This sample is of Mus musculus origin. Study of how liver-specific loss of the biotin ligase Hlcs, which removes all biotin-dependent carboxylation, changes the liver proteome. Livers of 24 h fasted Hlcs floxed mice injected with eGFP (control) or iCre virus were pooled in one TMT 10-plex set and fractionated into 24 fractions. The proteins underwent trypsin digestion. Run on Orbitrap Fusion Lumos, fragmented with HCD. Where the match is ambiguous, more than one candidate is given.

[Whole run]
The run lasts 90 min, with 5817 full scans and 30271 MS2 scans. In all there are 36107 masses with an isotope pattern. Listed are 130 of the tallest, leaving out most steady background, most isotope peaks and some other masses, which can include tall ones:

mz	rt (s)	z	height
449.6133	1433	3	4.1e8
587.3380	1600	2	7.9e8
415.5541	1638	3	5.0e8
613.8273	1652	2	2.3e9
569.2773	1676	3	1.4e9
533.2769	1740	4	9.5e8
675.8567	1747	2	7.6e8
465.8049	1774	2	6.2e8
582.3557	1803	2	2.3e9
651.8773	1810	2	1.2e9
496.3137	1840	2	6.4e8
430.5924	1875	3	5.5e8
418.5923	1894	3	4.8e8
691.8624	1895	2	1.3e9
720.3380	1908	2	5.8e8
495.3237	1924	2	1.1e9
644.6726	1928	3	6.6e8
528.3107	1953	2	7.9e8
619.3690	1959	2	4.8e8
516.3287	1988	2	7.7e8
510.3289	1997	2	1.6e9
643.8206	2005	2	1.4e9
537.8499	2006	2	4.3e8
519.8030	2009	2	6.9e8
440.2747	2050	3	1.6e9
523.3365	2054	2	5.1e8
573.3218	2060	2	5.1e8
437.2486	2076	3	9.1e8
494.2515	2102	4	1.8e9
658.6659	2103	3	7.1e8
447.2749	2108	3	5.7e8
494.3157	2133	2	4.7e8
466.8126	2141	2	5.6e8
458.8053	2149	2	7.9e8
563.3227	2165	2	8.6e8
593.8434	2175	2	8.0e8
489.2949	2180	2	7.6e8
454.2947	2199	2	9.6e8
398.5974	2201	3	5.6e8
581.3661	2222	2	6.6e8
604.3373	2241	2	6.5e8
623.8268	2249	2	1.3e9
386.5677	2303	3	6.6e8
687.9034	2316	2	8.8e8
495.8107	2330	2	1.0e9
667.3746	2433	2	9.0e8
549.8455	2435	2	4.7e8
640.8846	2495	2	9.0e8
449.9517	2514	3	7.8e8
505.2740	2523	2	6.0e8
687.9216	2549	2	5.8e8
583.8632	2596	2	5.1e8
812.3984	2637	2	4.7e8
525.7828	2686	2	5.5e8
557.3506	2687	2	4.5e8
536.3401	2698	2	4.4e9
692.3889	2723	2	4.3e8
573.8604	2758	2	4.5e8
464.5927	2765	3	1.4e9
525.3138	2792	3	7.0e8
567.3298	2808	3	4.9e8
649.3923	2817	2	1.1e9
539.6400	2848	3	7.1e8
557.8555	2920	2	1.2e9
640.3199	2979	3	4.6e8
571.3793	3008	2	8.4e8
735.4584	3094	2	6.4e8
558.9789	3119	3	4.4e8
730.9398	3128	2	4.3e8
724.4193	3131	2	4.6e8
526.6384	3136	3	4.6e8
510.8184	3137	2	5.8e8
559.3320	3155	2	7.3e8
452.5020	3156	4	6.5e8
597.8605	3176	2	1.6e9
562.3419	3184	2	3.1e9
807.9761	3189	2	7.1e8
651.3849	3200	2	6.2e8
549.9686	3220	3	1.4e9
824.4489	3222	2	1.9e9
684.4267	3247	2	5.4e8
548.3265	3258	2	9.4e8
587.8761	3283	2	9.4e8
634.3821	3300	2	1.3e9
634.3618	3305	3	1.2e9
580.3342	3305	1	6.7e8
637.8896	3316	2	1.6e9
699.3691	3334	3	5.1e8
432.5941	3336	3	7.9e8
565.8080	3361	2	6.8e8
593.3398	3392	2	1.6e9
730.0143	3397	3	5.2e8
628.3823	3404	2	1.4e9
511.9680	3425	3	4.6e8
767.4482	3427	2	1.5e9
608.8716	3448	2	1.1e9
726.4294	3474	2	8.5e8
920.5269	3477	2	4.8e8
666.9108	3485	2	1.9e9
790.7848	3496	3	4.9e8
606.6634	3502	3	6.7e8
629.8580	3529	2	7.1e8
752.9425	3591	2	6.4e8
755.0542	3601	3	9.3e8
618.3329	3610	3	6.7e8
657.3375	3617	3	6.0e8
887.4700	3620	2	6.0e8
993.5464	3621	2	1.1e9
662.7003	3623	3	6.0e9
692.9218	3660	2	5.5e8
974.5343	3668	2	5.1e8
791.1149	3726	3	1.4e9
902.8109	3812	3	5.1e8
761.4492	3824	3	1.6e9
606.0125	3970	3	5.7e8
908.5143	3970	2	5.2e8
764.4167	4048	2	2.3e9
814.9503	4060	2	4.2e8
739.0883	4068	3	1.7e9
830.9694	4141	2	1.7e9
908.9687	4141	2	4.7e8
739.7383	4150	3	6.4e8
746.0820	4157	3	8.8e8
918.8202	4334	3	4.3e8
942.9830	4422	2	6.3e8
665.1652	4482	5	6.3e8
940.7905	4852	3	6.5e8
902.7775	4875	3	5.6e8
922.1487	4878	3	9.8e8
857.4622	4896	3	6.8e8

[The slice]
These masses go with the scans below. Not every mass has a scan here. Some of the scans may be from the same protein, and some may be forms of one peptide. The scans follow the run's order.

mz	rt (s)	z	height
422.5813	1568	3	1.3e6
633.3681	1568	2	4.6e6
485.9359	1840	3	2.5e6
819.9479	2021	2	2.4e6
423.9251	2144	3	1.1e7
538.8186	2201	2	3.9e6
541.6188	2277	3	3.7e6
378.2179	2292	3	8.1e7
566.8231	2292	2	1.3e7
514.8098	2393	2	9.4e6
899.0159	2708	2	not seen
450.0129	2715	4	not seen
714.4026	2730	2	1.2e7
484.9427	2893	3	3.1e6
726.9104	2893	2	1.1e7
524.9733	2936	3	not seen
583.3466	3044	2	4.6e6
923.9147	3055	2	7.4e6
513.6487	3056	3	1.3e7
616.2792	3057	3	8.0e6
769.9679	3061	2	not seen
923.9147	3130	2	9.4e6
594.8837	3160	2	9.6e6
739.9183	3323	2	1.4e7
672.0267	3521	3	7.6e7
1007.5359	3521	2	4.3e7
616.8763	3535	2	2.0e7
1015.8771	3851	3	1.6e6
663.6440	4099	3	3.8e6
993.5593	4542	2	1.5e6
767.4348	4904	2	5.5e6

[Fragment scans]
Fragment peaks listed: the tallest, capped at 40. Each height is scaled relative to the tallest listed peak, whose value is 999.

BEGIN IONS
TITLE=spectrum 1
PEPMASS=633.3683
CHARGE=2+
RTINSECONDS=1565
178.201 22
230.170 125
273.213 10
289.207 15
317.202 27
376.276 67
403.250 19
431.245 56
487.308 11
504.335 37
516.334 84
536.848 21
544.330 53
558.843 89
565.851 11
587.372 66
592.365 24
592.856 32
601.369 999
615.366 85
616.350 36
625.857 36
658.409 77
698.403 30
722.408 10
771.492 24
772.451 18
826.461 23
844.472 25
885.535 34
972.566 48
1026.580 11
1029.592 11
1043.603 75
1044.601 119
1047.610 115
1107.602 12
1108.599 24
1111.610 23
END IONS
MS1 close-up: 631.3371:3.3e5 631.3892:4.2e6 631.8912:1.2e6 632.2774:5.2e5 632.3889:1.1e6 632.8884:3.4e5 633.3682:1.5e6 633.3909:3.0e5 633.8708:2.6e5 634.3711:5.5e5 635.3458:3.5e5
Best hit: [+229.1629]-SNIAM[+15.9949]QK[+229.1629]
Estimated probability: 0.99
Source protein: Glycine N-acyltransferase (Glyat, Q91XE0)
Assigned peaks:
376.276  y1
504.335  y2
722.408  y4
317.202  b1
431.245  b2
544.330  b3
615.366  b4
487.308  y2-NH3
658.409  y4-CH4SO
771.492  y5-CH4SO
885.535  y6-CH4SO
698.403  b5-CH4SO
826.461  b6-CH4SO
289.207  a1
403.250  a2
516.334  a3
587.372  a4
601.369  prec-CH4SO(2+)
230.170  intact tag

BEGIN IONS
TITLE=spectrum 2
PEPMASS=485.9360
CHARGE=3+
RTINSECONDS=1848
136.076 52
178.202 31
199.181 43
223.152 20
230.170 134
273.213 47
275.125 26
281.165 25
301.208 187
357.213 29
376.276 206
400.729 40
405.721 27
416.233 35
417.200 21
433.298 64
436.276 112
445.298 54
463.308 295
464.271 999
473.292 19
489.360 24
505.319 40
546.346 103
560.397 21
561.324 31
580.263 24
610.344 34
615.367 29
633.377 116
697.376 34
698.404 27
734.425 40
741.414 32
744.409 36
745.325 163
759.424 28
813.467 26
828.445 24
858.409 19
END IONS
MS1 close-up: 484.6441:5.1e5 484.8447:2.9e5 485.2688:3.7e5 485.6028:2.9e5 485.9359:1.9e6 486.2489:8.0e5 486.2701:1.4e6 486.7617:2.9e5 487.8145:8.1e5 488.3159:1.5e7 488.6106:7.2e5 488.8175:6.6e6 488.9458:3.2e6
Best hit: [+229.1629]-AYPPTSM[+15.9949]SK[+229.1629]
Estimated probability: 0.99
Source protein: NAD(P)H-hydrate epimerase (Naxe, Q8K4Z3)
Assigned peaks:
376.276  y1
463.308  y2
610.344  y3
697.376  y4
301.208  b1
464.271  b2
561.324  b3
759.424  b5
445.298  y2-H2O
223.152  y2-H2O(2+)
546.346  y3-CH4SO
633.377  y4-CH4SO
734.425  y5-CH4SO
741.414  b5-H2O
828.445  b6-H2O
273.213  a1
436.276  a2
136.076  imm(Y)
230.170  intact tag

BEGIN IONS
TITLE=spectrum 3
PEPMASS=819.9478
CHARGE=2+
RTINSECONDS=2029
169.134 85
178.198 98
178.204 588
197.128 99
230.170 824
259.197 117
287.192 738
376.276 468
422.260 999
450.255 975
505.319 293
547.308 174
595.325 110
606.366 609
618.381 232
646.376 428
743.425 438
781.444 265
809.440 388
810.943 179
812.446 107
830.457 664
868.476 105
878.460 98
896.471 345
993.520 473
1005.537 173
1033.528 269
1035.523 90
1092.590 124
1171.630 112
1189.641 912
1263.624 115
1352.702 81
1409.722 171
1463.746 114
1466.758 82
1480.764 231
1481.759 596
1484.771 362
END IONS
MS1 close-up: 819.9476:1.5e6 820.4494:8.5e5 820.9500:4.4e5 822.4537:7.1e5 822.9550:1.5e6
Best hit: [+229.1629]-GYPVYSHTEK[+229.1629]
Estimated probability: 0.99
Source protein: Glycine N-acyltransferase (Glyat, Q91XE0)
Assigned peaks:
376.276  y1
505.319  y2
606.366  y3
743.425  y4
830.457  y5
993.520  y6
1092.590  y7
1189.641  y8
595.325  y8(2+)
1352.702  y9
287.192  b1
450.255  b2
547.308  b3
646.376  b4
809.440  b5
896.471  b6
1033.528  b7
1263.624  b9
812.446  y5-H2O
1171.630  y8-H2O
878.460  b6-H2O
259.197  a1
422.260  a2
618.381  a4
781.444  a5
868.476  a6
1005.537  a7
810.943  prec-H2O(2+)
169.134  int. PV-CO
197.128  int. PV
230.170  intact tag

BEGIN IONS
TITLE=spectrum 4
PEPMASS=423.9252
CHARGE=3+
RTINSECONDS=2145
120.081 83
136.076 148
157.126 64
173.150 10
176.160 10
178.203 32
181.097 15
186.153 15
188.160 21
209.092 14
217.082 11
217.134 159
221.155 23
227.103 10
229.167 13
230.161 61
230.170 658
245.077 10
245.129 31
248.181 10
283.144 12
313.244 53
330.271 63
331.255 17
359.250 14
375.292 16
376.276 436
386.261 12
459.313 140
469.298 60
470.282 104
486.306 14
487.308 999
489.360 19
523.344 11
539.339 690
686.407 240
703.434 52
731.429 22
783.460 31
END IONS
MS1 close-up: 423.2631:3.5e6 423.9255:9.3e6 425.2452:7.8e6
Best hit: [+229.1629]-GLSPFYK[+229.1629]
Estimated probability: 0.99
Source protein: CCDC93 N-terminal domain-containing protein (Ccdc93, Q9D266)
Assigned peaks:
376.276  y1
539.339  y2
686.407  y3
783.460  y4
487.308  b3
731.429  b5
359.250  y1-NH3
469.298  b3-H2O
459.313  a3
703.434  a5
217.134  int. PF-CO
245.129  int. PF
120.081  imm(F)
136.076  imm(Y)
230.170  intact tag

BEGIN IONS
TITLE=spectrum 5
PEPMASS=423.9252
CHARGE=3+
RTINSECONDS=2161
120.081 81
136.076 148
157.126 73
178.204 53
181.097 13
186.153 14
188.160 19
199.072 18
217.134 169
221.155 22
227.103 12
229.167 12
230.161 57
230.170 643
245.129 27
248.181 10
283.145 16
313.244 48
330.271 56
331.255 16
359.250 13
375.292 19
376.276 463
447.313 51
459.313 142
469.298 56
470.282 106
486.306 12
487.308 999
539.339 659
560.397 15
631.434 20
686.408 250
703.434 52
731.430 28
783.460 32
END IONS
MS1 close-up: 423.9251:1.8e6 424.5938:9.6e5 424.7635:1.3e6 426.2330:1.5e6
Same precursor as scan 4 and at about the same time. Shared peaks include that scan's b3, b5, y1, y2, y3 and y4.
Best hit: [+229.1629]-GLSPFYK[+229.1629]
Estimated probability: 0.99
Source protein: CCDC93 N-terminal domain-containing protein (Ccdc93, Q9D266)
Assigned peaks:
376.276  y1
539.339  y2
686.408  y3
783.460  y4
487.308  b3
731.430  b5
359.250  y1-NH3
469.298  b3-H2O
459.313  a3
703.434  a5
217.134  int. PF-CO
245.129  int. PF
120.081  imm(F)
136.076  imm(Y)
230.170  intact tag

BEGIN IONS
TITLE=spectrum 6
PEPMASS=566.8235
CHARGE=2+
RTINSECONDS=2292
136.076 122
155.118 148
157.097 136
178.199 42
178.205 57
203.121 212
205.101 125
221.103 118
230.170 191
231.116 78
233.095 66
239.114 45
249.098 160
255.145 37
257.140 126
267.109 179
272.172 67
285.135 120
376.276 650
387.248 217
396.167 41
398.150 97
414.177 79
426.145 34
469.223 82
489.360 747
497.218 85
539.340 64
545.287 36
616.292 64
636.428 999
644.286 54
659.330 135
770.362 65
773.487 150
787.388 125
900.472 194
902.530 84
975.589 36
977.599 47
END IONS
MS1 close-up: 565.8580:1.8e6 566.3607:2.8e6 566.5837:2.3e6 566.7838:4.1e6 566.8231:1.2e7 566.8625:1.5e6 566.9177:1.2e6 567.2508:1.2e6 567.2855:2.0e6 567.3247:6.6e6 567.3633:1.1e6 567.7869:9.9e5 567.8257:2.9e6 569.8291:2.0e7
Best hit: VMEHFIK[+229.1629]
Estimated probability: 0.98
Source protein: Endoplasmic reticulum chaperone BiP (Hspa5, P20029)
Assigned peaks:
376.276  y1
489.360  y2
636.428  y3
773.487  y4
387.248  y4(2+)
902.530  y5
231.116  b2
497.218  b4
644.286  b5
203.121  a2
469.223  a4
616.292  a5
239.114  int. EH-CO
249.098  int. EH-H2O
257.140  int. HF-CO
267.109  int. EH
285.135  int. HF
396.167  int. EHF-H2O
398.150  int. MEH
414.177  int. EHF
230.170  intact tag

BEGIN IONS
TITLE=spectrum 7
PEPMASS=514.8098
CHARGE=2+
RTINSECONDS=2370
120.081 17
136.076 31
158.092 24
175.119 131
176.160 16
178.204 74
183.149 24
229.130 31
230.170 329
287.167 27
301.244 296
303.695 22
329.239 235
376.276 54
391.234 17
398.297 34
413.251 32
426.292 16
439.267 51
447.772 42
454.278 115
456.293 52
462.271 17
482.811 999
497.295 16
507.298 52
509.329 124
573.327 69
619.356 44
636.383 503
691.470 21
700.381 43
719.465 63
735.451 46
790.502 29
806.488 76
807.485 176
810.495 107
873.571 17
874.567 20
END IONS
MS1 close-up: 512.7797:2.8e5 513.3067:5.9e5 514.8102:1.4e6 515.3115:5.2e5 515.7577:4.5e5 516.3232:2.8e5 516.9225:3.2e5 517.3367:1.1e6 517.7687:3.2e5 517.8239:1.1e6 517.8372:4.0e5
Best hit: [+229.1629]-VPM[+15.9949]PLAR
Estimated probability: 0.95
Source protein: Cytochrome P450 4A10 (Cyp4a10, O88833)
Assigned peaks:
175.119  y1
456.293  y4
700.381  y6
329.239  b1
426.292  b2
573.327  b3
158.092  y1-NH3
229.130  y2-NH3
439.267  y4-NH3
636.383  y6-CH4SO
509.329  b3-CH4SO
719.465  b5-CH4SO
790.502  b6-CH4SO
301.244  a1
398.297  a2
482.811  prec-CH4SO(2+)
230.170  intact tag

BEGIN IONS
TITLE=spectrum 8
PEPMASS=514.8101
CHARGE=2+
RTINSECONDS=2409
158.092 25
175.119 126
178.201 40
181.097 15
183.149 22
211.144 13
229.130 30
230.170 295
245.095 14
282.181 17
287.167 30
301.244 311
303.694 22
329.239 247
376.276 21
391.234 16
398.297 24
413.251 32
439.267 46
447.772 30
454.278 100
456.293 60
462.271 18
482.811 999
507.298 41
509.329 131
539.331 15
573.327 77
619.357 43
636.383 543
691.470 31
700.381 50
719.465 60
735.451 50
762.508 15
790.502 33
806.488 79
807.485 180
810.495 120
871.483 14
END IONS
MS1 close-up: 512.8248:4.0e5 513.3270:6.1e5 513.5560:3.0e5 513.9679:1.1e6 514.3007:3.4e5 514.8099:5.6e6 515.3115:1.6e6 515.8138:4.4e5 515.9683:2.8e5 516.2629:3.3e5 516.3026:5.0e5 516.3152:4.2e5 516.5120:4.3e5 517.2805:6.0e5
The same precursor as scan 7. Recurring here: that scan's b1, b3, y1, y4 and y6.
Best hit: [+229.1629]-VPM[+15.9949]PLAR
Estimated probability: 0.90
Source protein: Cytochrome P450 4A10 (Cyp4a10, O88833)
Assigned peaks:
175.119  y1
456.293  y4
700.381  y6
329.239  b1
573.327  b3
158.092  y1-NH3
229.130  y2-NH3
439.267  y4-NH3
539.331  y5-CH4SO
636.383  y6-CH4SO
509.329  b3-CH4SO
719.465  b5-CH4SO
790.502  b6-CH4SO
301.244  a1
398.297  a2
482.811  prec-CH4SO(2+)
282.181  int. PLA
230.170  intact tag

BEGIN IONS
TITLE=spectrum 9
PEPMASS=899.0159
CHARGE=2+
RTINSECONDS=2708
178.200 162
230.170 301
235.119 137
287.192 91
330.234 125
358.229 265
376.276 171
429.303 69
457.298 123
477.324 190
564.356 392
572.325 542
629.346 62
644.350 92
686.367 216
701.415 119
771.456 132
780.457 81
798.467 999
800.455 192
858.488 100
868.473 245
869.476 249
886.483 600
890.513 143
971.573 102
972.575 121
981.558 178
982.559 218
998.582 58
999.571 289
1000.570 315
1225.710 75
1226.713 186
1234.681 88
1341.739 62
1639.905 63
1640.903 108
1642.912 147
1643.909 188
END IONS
Best hit: [+229.1629]-GAVDGGLSIPHSTK[+229.1629]
Estimated probability: 0.99
Source protein: Large ribosomal subunit protein uL18 (Rpl5, P47962)
Assigned peaks:
376.276  y1
477.324  y2
564.356  y3
701.415  y4
798.467  y5
998.582  y7
1225.710  y10
287.192  b1
358.229  b2
457.298  b3
572.325  b4
629.346  b5
686.367  b6
886.483  b8
999.571  b9
780.457  y5-H2O
868.473  b8-H2O
981.558  b9-H2O
330.234  a2
429.303  a3
858.488  a8
971.573  a9
235.119  int. PH
230.170  intact tag
869.476  b8-H2O iso1
972.575  a9 iso1
982.559  b9-H2O iso1
1000.570  b9 iso1

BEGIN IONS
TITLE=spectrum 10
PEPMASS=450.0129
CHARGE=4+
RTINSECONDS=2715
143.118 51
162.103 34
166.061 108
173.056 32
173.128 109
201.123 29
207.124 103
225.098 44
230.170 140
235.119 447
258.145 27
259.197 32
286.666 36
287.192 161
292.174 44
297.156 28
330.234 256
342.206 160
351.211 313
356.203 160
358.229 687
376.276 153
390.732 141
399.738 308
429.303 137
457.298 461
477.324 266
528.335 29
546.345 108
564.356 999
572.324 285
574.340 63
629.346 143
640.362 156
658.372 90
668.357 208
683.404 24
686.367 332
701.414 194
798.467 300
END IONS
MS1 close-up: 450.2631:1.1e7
The same neutral mass as scan 9, in a different charge state and at about the same time. Recurring here: scan 9's b4, b5, b6, y1, y2, y3, y4 and y5.
Best hit: [+229.1629]-GAVDGGLSIPHSTK[+229.1629]
Estimated probability: 0.99
Source protein: Large ribosomal subunit protein uL18 (Rpl5, P47962)
Assigned peaks:
376.276  y1
477.324  y2
564.356  y3
701.414  y4
351.211  y4(2+)
798.467  y5
399.738  y5(2+)
287.192  b1
358.229  b2
457.298  b3
572.324  b4
629.346  b5
686.367  b6
546.345  y3-H2O
683.404  y4-H2O
342.206  y4-H2O(2+)
390.732  y5-H2O(2+)
668.357  b6-H2O
259.197  a1
330.234  a2
429.303  a3
658.372  a6
173.056  int. DG
173.128  int. LS-CO
201.123  int. LS
207.124  int. PH-CO
225.098  int. HS
235.119  int. PH
258.145  int. GLS
230.170  intact tag

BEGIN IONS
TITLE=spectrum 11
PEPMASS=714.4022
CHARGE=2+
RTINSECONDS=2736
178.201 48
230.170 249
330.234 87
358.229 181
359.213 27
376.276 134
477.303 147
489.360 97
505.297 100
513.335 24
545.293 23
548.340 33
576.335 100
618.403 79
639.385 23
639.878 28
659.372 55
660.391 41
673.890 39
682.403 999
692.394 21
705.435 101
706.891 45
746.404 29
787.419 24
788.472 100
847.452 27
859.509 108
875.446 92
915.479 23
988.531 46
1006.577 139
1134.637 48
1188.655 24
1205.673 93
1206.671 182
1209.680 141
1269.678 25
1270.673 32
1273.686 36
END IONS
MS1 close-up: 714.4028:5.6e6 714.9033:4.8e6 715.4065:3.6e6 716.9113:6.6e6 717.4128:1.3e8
Best hit: [+229.1629]-QFAM[+15.9949]SELK[+229.1629]
Estimated probability: 0.99
Source protein: Cytochrome P450 4A10 (Cyp4a10, O88833)
Assigned peaks:
376.276  y1
489.360  y2
618.403  y3
705.435  y4
358.229  b1
505.297  b2
576.335  b3
788.472  y5-CH4SO
859.509  y6-CH4SO
1006.577  y7-CH4SO
659.372  b4-CH4SO
746.404  b5-CH4SO
875.446  b6-CH4SO
988.531  b7-CH4SO
330.234  a1
477.303  a2
548.340  a3
682.403  prec-CH4SO(2+)
230.170  intact tag

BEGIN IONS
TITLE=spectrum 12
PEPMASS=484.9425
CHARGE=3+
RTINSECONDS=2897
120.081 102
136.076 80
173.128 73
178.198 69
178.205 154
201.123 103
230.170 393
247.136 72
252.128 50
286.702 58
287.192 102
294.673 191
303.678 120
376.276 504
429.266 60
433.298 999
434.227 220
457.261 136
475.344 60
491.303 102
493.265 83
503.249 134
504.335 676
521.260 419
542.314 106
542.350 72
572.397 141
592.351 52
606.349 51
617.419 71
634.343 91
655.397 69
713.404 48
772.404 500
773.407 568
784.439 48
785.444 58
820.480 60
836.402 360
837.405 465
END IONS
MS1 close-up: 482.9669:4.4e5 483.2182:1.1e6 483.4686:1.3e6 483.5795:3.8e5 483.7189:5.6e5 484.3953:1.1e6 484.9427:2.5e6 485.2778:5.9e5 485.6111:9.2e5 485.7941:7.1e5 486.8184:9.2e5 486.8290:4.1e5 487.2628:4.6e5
Best hit: [+229.1629]-GM[+15.9949]SISDLAGK[+229.1629]
Estimated probability: 0.99
Source protein: MICOS complex subunit Mic60 (Immt, Q8CAQ8)
Assigned peaks:
376.276  y1
433.298  y2
504.335  y3
617.419  y4
287.192  b1
434.227  b2
521.260  b3
634.343  b4
836.402  b6
457.261  b3-CH4SO
503.249  b3-H2O
772.404  b6-CH4SO
493.265  a3
606.349  a4
173.128  int. SI-CO
201.123  int. SI
230.170  intact tag

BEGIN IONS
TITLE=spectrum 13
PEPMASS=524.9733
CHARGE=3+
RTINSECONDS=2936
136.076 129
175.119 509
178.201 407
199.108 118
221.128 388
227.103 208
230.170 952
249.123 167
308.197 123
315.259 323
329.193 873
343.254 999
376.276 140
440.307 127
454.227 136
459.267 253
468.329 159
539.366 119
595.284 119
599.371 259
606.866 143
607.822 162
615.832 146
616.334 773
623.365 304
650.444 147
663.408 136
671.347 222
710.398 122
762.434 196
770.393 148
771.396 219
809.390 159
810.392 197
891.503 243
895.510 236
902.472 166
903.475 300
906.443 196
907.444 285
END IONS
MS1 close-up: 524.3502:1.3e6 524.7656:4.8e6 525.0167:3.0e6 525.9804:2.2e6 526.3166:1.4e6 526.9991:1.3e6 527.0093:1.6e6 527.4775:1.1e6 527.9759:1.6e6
Best hit: [+229.1629]-LPPLPPREDGPR
Estimated probability: 0.90
Source protein: Protein CREG1 (Creg1, O88668)
Assigned peaks:
175.119  y1
329.193  y3
615.832  y11(2+)
343.254  b1
440.307  b2
650.444  b4
809.390  y7-NH3
906.443  y8-NH3
315.259  a1
308.197  int. PPL
595.284  int. PPRED
230.170  intact tag

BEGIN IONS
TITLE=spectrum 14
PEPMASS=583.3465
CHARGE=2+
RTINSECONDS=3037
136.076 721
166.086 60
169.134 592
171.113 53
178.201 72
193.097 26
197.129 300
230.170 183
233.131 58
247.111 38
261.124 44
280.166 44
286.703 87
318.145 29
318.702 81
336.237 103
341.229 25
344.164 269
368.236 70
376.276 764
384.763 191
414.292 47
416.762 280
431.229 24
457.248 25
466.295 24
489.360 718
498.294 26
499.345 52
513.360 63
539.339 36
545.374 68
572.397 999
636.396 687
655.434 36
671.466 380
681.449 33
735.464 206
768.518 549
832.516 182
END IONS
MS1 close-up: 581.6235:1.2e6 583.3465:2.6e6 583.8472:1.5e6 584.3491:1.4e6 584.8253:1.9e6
Best hit: IGYPVM[+15.9949]IK[+229.1629]
Estimated probability: 0.99
Source protein: Propionyl-CoA carboxylase alpha chain, mitochondrial (Pcca, Q91ZA3) (or a close relative)
Assigned peaks:
376.276  y1
489.360  y2
636.396  y3
735.464  y4
368.236  y4(2+)
832.516  y5
416.762  y5(2+)
498.294  y6(2+)
171.113  b2
431.229  b4
572.397  y3-CH4SO
671.466  y4-CH4SO
336.237  y4-CH4SO(2+)
768.518  y5-CH4SO
384.763  y5-CH4SO(2+)
466.295  y6-CH4SO(2+)
169.134  int. PV-CO
197.129  int. PV
233.131  int. YP-CO
247.111  int. VM[+15.9949]
261.124  int. YP
318.145  int. GYP
344.164  int. PVM[+15.9949]
457.248  int. PVM[+15.9949]I
136.076  imm(Y)
230.170  intact tag

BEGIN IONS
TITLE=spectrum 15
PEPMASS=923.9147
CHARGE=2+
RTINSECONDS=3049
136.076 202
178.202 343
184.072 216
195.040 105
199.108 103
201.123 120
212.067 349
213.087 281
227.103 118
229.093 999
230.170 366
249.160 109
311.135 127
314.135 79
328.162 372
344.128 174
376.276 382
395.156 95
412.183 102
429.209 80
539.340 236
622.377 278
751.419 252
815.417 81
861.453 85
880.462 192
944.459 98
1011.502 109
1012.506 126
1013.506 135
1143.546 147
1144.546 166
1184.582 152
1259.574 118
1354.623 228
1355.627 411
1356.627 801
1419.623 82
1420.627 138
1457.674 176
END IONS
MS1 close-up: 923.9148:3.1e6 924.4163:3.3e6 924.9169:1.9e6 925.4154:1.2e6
Best hit: NNVTPDMMEEM[+15.9949]YK[+229.1629]
Estimated probability: 0.99
Source protein: Large ribosomal subunit protein uL18 (Rpl5, P47962)
Assigned peaks:
376.276  y1
539.340  y2
815.417  y4
944.459  y5
229.093  b2
328.162  b3
429.209  b4
622.377  y3-CH4SO
751.419  y4-CH4SO
880.462  y5-CH4SO
1011.502  y6-CH4SO
1354.623  y9-CH4SO
212.067  b2-NH3
311.135  b3-NH3
412.183  b4-NH3
314.135  int. TPD
344.128  int. PDM
136.076  imm(Y)
230.170  intact tag
1012.506  y6-CH4SO iso1
1013.506  y6-CH4SO iso2

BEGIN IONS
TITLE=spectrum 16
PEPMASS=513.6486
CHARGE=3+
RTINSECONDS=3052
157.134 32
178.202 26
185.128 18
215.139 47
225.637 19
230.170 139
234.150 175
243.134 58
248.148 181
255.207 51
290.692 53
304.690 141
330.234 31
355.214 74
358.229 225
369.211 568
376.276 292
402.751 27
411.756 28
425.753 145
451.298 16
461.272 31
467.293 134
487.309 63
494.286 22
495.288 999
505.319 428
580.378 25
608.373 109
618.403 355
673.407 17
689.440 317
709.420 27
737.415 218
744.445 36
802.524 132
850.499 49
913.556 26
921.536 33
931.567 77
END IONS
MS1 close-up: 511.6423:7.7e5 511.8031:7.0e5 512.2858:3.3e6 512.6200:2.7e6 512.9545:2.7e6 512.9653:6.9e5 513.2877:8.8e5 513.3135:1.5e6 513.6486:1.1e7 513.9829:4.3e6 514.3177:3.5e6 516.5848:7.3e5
Best hit: [+229.1629]-QHIELALEK[+229.1629]
Estimated probability: 0.99
Source protein: MICOS complex subunit Mic60 (Immt, Q8CAQ8)
Assigned peaks:
376.276  y1
505.319  y2
618.403  y3
689.440  y4
802.524  y5
931.567  y6
358.229  b1
495.288  b2
248.148  b2(2+)
608.373  b3
304.690  b3(2+)
737.415  b4
369.211  b4(2+)
850.499  b5
425.753  b5(2+)
921.536  b6
461.272  b6(2+)
487.309  y2-H2O
913.556  y6-H2O
330.234  a1
467.293  a2
580.378  a3
709.420  a4
157.134  int. LA-CO
185.128  int. LA
215.139  int. IE-CO
243.134  int. IE
230.170  intact tag

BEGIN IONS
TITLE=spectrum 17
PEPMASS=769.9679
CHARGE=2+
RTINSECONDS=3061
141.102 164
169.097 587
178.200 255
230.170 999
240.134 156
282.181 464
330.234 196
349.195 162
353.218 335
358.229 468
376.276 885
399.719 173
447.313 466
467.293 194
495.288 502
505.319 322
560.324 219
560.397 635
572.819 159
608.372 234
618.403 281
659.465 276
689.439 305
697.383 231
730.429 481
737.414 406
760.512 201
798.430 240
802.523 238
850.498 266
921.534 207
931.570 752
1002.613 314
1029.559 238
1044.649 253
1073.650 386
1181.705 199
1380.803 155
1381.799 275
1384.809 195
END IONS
The same neutral mass as scan 16, in a different charge state and at about the same time. Recurring here: that scan's b5, b6, y1, y2, y3, y4, y5 and y6.
Best hit: [+229.1629]-QHIELALEK[+229.1629]
Estimated probability: 0.99
Source protein: MICOS complex subunit Mic60 (Immt, Q8CAQ8)
Assigned peaks:
376.276  y1
505.319  y2
618.403  y3
689.439  y4
802.523  y5
931.570  y6
1044.649  y7
1181.705  y8
358.229  b1
495.288  b2
608.372  b3
737.414  b4
850.498  b5
921.534  b6
330.234  a1
467.293  a2
230.170  intact tag

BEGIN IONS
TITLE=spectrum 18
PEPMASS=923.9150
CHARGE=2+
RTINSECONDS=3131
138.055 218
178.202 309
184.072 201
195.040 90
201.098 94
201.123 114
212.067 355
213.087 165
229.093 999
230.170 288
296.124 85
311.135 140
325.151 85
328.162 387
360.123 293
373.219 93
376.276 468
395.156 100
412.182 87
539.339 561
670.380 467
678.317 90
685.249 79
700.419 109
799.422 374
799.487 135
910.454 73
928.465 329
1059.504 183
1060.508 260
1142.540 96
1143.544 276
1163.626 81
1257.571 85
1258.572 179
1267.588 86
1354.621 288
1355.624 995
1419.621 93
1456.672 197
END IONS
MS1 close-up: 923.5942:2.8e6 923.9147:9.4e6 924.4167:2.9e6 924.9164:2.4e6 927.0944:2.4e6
The same precursor as scan 15. A modification may sit on another residue here, which would move the fragments between the two sites. The peaks in common include that scan's b2, b3, y1 and y2.
Best hit: NNVTPDM[+15.9949]MEEMYK[+229.1629]
Estimated probability: 0.95
Source protein: Large ribosomal subunit protein uL18 (Rpl5, P47962)
Assigned peaks:
376.276  y1
539.339  y2
670.380  y3
799.422  y4
928.465  y5
1059.504  y6
229.093  b2
328.162  b3
910.454  y5-H2O
1142.540  y7-CH4SO
1257.571  y8-CH4SO
1354.621  y9-CH4SO
212.067  b2-NH3
311.135  b3-NH3
412.182  b4-NH3
201.098  a2
201.123  int. VT
213.087  int. PD
360.123  int. PDM[+15.9949]
230.170  intact tag

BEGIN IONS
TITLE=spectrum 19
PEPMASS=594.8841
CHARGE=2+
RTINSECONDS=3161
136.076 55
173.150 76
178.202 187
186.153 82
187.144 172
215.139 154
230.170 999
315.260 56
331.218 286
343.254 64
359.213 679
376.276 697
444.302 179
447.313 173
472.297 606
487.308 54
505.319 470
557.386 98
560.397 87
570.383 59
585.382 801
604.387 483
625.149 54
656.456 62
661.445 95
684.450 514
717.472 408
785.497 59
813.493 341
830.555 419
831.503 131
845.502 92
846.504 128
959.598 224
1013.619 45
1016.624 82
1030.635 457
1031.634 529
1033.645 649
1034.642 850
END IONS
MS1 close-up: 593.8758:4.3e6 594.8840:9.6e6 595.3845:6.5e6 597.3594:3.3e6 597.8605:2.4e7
Best hit: no reliable match

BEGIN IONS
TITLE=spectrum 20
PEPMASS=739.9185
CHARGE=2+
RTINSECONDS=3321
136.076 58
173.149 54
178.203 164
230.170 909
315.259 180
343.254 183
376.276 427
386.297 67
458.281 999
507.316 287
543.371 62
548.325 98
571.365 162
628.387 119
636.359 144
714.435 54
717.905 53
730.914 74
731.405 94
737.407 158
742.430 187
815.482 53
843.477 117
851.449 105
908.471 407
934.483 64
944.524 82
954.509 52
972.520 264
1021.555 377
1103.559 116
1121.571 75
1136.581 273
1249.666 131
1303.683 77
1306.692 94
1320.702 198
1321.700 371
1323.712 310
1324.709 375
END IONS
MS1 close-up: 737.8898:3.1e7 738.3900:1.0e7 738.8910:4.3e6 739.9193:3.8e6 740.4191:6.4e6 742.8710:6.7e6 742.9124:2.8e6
Best hit: [+229.1629]-LDIGNTEMK[+229.1629]
Estimated probability: 0.99
Source protein: B-cell receptor-associated protein 31 (Bcap31, Q61335)
Assigned peaks:
376.276  y1
507.316  y2
636.359  y3
737.407  y4
851.449  y5
908.471  y6
1021.555  y7
1136.581  y8
343.254  b1
458.281  b2
571.365  b3
628.387  b4
742.430  b5
843.477  b6
972.520  b7
1103.559  b8
954.509  b7-H2O
315.259  a1
543.371  a3
714.435  a5
815.482  a6
944.524  a7
730.914  prec-H2O(2+)
731.405  prec-NH3(2+)
230.170  intact tag

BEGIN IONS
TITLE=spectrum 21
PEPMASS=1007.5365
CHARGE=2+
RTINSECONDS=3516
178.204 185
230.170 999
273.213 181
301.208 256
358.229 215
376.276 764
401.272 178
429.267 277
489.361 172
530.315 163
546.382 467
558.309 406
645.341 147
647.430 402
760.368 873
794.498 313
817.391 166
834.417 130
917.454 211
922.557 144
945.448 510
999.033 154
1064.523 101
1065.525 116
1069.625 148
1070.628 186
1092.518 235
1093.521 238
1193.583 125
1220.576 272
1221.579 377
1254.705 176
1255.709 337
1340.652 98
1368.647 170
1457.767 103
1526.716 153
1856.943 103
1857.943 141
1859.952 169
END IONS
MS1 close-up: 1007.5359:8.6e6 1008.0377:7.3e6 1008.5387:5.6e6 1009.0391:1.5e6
Best hit: [+229.1629]-AGAESDGQFQFTGIK[+229.1629]
Estimated probability: 0.99
Source protein: ATP synthase F(0) complex subunit k, mitochondrial (Atp5mk, Q78IK2)
Assigned peaks:
376.276  y1
489.361  y2
546.382  y3
647.430  y4
794.498  y5
922.557  y6
1069.625  y7
1254.705  y9
301.208  b1
358.229  b2
429.267  b3
558.309  b4
645.341  b5
760.368  b6
817.391  b7
945.448  b8
1092.518  b9
1220.576  b10
273.213  a1
401.272  a3
530.315  a4
917.454  a8
1064.523  a9
999.033  prec-NH3(2+)
230.170  intact tag
1065.525  a9 iso1
1070.628  y7 iso1
1093.521  b9 iso1
1221.579  b10 iso1

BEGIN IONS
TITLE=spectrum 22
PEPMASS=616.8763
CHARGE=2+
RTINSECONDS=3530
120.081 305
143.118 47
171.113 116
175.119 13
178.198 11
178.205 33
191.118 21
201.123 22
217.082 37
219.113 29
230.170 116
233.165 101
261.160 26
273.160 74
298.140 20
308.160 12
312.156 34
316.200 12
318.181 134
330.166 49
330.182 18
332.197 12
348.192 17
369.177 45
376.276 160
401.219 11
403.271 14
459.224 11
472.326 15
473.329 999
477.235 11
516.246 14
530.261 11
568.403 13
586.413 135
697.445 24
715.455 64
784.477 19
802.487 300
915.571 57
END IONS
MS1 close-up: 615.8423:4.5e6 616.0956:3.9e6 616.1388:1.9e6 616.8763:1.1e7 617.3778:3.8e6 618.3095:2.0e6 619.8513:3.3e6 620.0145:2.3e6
Best hit: VAFISELPK[+229.1629]
Estimated probability: 0.99
Source protein: Acyl-coenzyme A synthetase ACSM5, mitochondrial (Acsm5, Q8BGA8)
Assigned peaks:
376.276  y1
473.329  y2
586.413  y3
715.455  y4
802.487  y5
915.571  y6
171.113  b2
318.181  b3
568.403  y3-H2O
697.445  y4-H2O
784.477  y5-H2O
143.118  a2
191.118  int. AF-CO
201.123  int. IS
217.082  int. SE
219.113  int. AF
233.165  int. FI-CO
261.160  int. FI
312.156  int. ISE-H2O
330.166  int. ISE
330.182  int. FIS-H2O
332.197  int. AFI
348.192  int. FIS
477.235  int. FISE
120.081  imm(F)
230.170  intact tag

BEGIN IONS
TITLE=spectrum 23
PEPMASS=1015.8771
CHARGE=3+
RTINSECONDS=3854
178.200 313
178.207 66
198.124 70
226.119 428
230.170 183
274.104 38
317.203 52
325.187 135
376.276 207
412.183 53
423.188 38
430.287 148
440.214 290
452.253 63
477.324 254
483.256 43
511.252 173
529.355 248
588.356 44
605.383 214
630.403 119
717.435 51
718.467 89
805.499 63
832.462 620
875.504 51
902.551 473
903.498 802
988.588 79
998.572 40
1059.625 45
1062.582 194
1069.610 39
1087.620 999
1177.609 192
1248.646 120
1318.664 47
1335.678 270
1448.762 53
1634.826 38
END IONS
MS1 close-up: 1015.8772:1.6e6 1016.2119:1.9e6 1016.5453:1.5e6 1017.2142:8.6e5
Best hit: [+229.1629]-SIVTSDALAPQVDAISADC[+57.0215]PSLQTK[+229.1629]
Estimated probability: 0.99
Source protein: Acyl-coenzyme A synthetase ACSM5, mitochondrial (Acsm5, Q8BGA8)
Assigned peaks:
376.276  y1
477.324  y2
605.383  y3
718.467  y4
805.499  y5
902.551  y6
1062.582  y7
1177.609  y8
1248.646  y9
1335.678  y10
1448.762  y11
1634.826  y13
317.203  b1
430.287  b2
529.355  b3
630.403  b4
717.435  b5
832.462  b6
903.498  b7
1087.620  b9
588.356  y3-NH3
1318.664  y10-NH3
998.572  b8-H2O
1069.610  b9-H2O
875.504  a7
1059.625  a9
198.124  int. PQ-CO
226.119  int. PQ
274.104  int. SDA
325.187  int. PQV
440.214  int. PQVD
511.252  int. PQVDA
230.170  intact tag

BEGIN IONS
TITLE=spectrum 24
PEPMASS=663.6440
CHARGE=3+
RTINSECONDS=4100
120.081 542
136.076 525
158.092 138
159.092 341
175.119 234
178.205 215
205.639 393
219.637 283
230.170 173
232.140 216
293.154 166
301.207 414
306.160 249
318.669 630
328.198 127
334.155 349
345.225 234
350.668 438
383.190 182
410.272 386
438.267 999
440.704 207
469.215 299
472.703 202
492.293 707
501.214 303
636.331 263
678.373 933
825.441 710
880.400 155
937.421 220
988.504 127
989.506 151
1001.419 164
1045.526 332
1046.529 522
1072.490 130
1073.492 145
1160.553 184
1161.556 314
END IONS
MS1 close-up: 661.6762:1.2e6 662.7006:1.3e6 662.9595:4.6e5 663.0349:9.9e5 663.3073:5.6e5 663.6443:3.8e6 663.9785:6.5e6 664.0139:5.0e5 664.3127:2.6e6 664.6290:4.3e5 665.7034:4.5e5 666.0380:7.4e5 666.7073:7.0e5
Best hit: [+229.1629]-AHM[+15.9949]DEDGYFWFLGR
Estimated probability: 0.99
Source protein: Acyl-coenzyme A synthetase ACSM5, mitochondrial (Acsm5, Q8BGA8)
Assigned peaks:
175.119  y1
232.140  y2
345.225  y3
492.293  y4
678.373  y5
825.441  y6
988.504  y7
1045.526  y8
1160.553  y9
301.207  b1
438.267  b2
219.637  b2(2+)
293.154  b3(2+)
350.668  b4(2+)
472.703  b6(2+)
1001.419  b7
501.214  b7(2+)
158.092  y1-NH3
328.198  y3-NH3
636.331  b4-CH4SO
880.400  b6-CH4SO
937.421  b7-CH4SO
410.272  a2
306.160  int. FW-CO
334.155  int. FW
120.081  imm(F)
136.076  imm(Y)
159.092  imm(W)
230.170  intact tag
989.506  y7 iso1

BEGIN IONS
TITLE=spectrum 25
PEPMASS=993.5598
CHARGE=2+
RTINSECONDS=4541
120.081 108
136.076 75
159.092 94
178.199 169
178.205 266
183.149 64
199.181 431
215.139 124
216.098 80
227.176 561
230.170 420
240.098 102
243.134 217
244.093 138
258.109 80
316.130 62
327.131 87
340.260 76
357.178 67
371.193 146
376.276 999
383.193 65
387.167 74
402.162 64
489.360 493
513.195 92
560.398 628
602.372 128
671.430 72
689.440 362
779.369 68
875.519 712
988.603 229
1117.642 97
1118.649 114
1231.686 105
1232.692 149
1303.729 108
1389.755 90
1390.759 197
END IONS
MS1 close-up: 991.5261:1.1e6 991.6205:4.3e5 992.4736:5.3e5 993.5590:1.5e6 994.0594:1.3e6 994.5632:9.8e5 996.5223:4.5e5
Best hit: LLLEQSANEIWEAIK[+229.1629]
Estimated probability: 0.99
Source protein: Ubiquitin-like modifier-activating enzyme ATG7 (Atg7, Q9D906)
Assigned peaks:
376.276  y1
489.360  y2
560.398  y3
689.440  y4
875.519  y5
988.603  y6
1117.642  y7
1231.686  y8
1389.755  y10
227.176  b2
340.260  b3
671.430  y4-H2O
199.181  a2
215.139  int. LE-CO
216.098  int. QS
240.098  int. EQ-H2O
243.134  int. LE
244.093  int. NE
258.109  int. EQ
316.130  int. WE
357.178  int. NEI
371.193  int. LEQ
387.167  int. WEA
402.162  int. SANE
159.092  imm(W)
230.170  intact tag
1118.649  y7 iso1
1232.692  y8 iso1

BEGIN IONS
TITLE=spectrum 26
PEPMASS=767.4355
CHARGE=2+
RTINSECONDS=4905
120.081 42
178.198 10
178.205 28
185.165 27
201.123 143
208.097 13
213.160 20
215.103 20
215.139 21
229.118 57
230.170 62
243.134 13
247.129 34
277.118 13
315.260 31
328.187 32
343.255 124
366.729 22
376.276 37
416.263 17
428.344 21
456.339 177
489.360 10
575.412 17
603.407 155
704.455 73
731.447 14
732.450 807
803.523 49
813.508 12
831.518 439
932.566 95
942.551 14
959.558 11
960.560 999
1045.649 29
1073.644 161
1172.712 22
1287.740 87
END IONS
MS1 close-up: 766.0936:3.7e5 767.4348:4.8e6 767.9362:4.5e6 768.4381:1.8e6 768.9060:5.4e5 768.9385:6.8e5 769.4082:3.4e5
Best hit: [+229.1629]-LIFEVELVDID
Estimated probability: 0.99
Source protein: Peptidyl-prolyl cis-trans isomerase FKBP3 (Fkbp3, Q62446)
Assigned peaks:
247.129  y2
343.255  b1
456.339  b2
603.407  b3
732.450  b4
831.518  b5
960.560  b6
1073.644  b7
1172.712  b8
1287.740  b9
229.118  y2-H2O
813.508  b5-H2O
942.551  b6-H2O
315.260  a1
428.344  a2
575.412  a3
704.455  a4
803.523  a5
932.566  a6
1045.649  a7
185.165  int. LV-CO
213.160  int. LV
215.103  int. VD
215.139  int. EL-CO
243.134  int. EL
277.118  int. FE
328.187  int. LVD
120.081  imm(F)
230.170  intact tag

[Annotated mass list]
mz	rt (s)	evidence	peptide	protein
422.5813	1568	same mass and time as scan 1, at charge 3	[+229.1629]-SNIAM[+15.9949]QK[+229.1629]	Glyat
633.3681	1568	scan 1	[+229.1629]-SNIAM[+15.9949]QK[+229.1629]	Glyat
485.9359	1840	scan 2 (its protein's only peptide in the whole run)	[+229.1629]-AYPPTSM[+15.9949]SK[+229.1629]	Naxe (rests on one peptide)
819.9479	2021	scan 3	[+229.1629]-GYPVYSHTEK[+229.1629]	Glyat
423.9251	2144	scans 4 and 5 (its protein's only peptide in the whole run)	[+229.1629]-GLSPFYK[+229.1629]	Ccdc93 (rests on one peptide)
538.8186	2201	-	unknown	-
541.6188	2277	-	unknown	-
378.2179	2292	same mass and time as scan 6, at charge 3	VMEHFIK[+229.1629]	Hspa5
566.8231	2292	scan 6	VMEHFIK[+229.1629]	Hspa5
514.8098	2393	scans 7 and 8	[+229.1629]-VPM[+15.9949]PLAR	Cyp4a10
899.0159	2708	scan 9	[+229.1629]-GAVDGGLSIPHSTK[+229.1629]	Rpl5
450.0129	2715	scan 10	[+229.1629]-GAVDGGLSIPHSTK[+229.1629]	Rpl5
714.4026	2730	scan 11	[+229.1629]-QFAM[+15.9949]SELK[+229.1629]	Cyp4a10
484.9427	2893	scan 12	[+229.1629]-GM[+15.9949]SISDLAGK[+229.1629]	Immt
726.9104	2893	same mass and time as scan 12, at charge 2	[+229.1629]-GM[+15.9949]SISDLAGK[+229.1629]	Immt
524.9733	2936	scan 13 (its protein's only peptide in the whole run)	[+229.1629]-LPPLPPREDGPR	Creg1 (rests on one peptide)
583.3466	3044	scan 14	IGYPVM[+15.9949]IK[+229.1629]	Pcca (or a close relative)
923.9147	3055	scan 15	NNVTPDMMEEM[+15.9949]YK[+229.1629]	Rpl5
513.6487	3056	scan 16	[+229.1629]-QHIELALEK[+229.1629]	Immt
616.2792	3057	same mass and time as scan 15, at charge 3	NNVTPDMMEEM[+15.9949]YK[+229.1629]	Rpl5
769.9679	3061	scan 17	[+229.1629]-QHIELALEK[+229.1629]	Immt
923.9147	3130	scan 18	NNVTPDM[+15.9949]MEEMYK[+229.1629]	Rpl5
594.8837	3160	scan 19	unknown	-
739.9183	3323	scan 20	[+229.1629]-LDIGNTEMK[+229.1629]	Bcap31
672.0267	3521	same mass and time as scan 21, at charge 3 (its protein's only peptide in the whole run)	[+229.1629]-AGAESDGQFQFTGIK[+229.1629]	Atp5mk (rests on one peptide)
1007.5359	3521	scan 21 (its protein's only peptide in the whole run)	[+229.1629]-AGAESDGQFQFTGIK[+229.1629]	Atp5mk (rests on one peptide)
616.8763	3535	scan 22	VAFISELPK[+229.1629]	Acsm5
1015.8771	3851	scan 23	[+229.1629]-SIVTSDALAPQVDAISADC[+57.0215]PSLQTK[+229.1629]	Acsm5
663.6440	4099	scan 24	[+229.1629]-AHM[+15.9949]DEDGYFWFLGR	Acsm5
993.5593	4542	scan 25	LLLEQSANEIWEAIK[+229.1629]	Atg7
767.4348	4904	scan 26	[+229.1629]-LIFEVELVDID	Fkbp3

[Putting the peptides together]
- Scans 1 and 3: 2 peptides of Glycine N-acyltransferase (Glyat, Q91XE0). These scans cover residues 258-274 of its 296 residues.
- Scans 7, 8 and 11: 2 peptides of Cytochrome P450 4A10 (Cyp4a10, O88833). These scans cover residues 460-467 and 486-492 of its 509 residues.
- Scans 9, 10, 15 and 18: 2 peptides of Large ribosomal subunit protein uL18 (Rpl5, P47962). These scans cover residues 165-178 and 229-241 of its 297 residues.
- Scans 12, 16 and 17: 2 peptides of MICOS complex subunit Mic60 (Immt, Q8CAQ8). These scans cover residues 385-394 and 427-435 of its 757 residues.
- Scans 22, 23 and 24: 3 peptides of Acyl-coenzyme A synthetase ACSM5, mitochondrial (Acsm5, Q8BGA8). These scans cover residues 164-188, 456-469 and 552-560 of its 578 residues.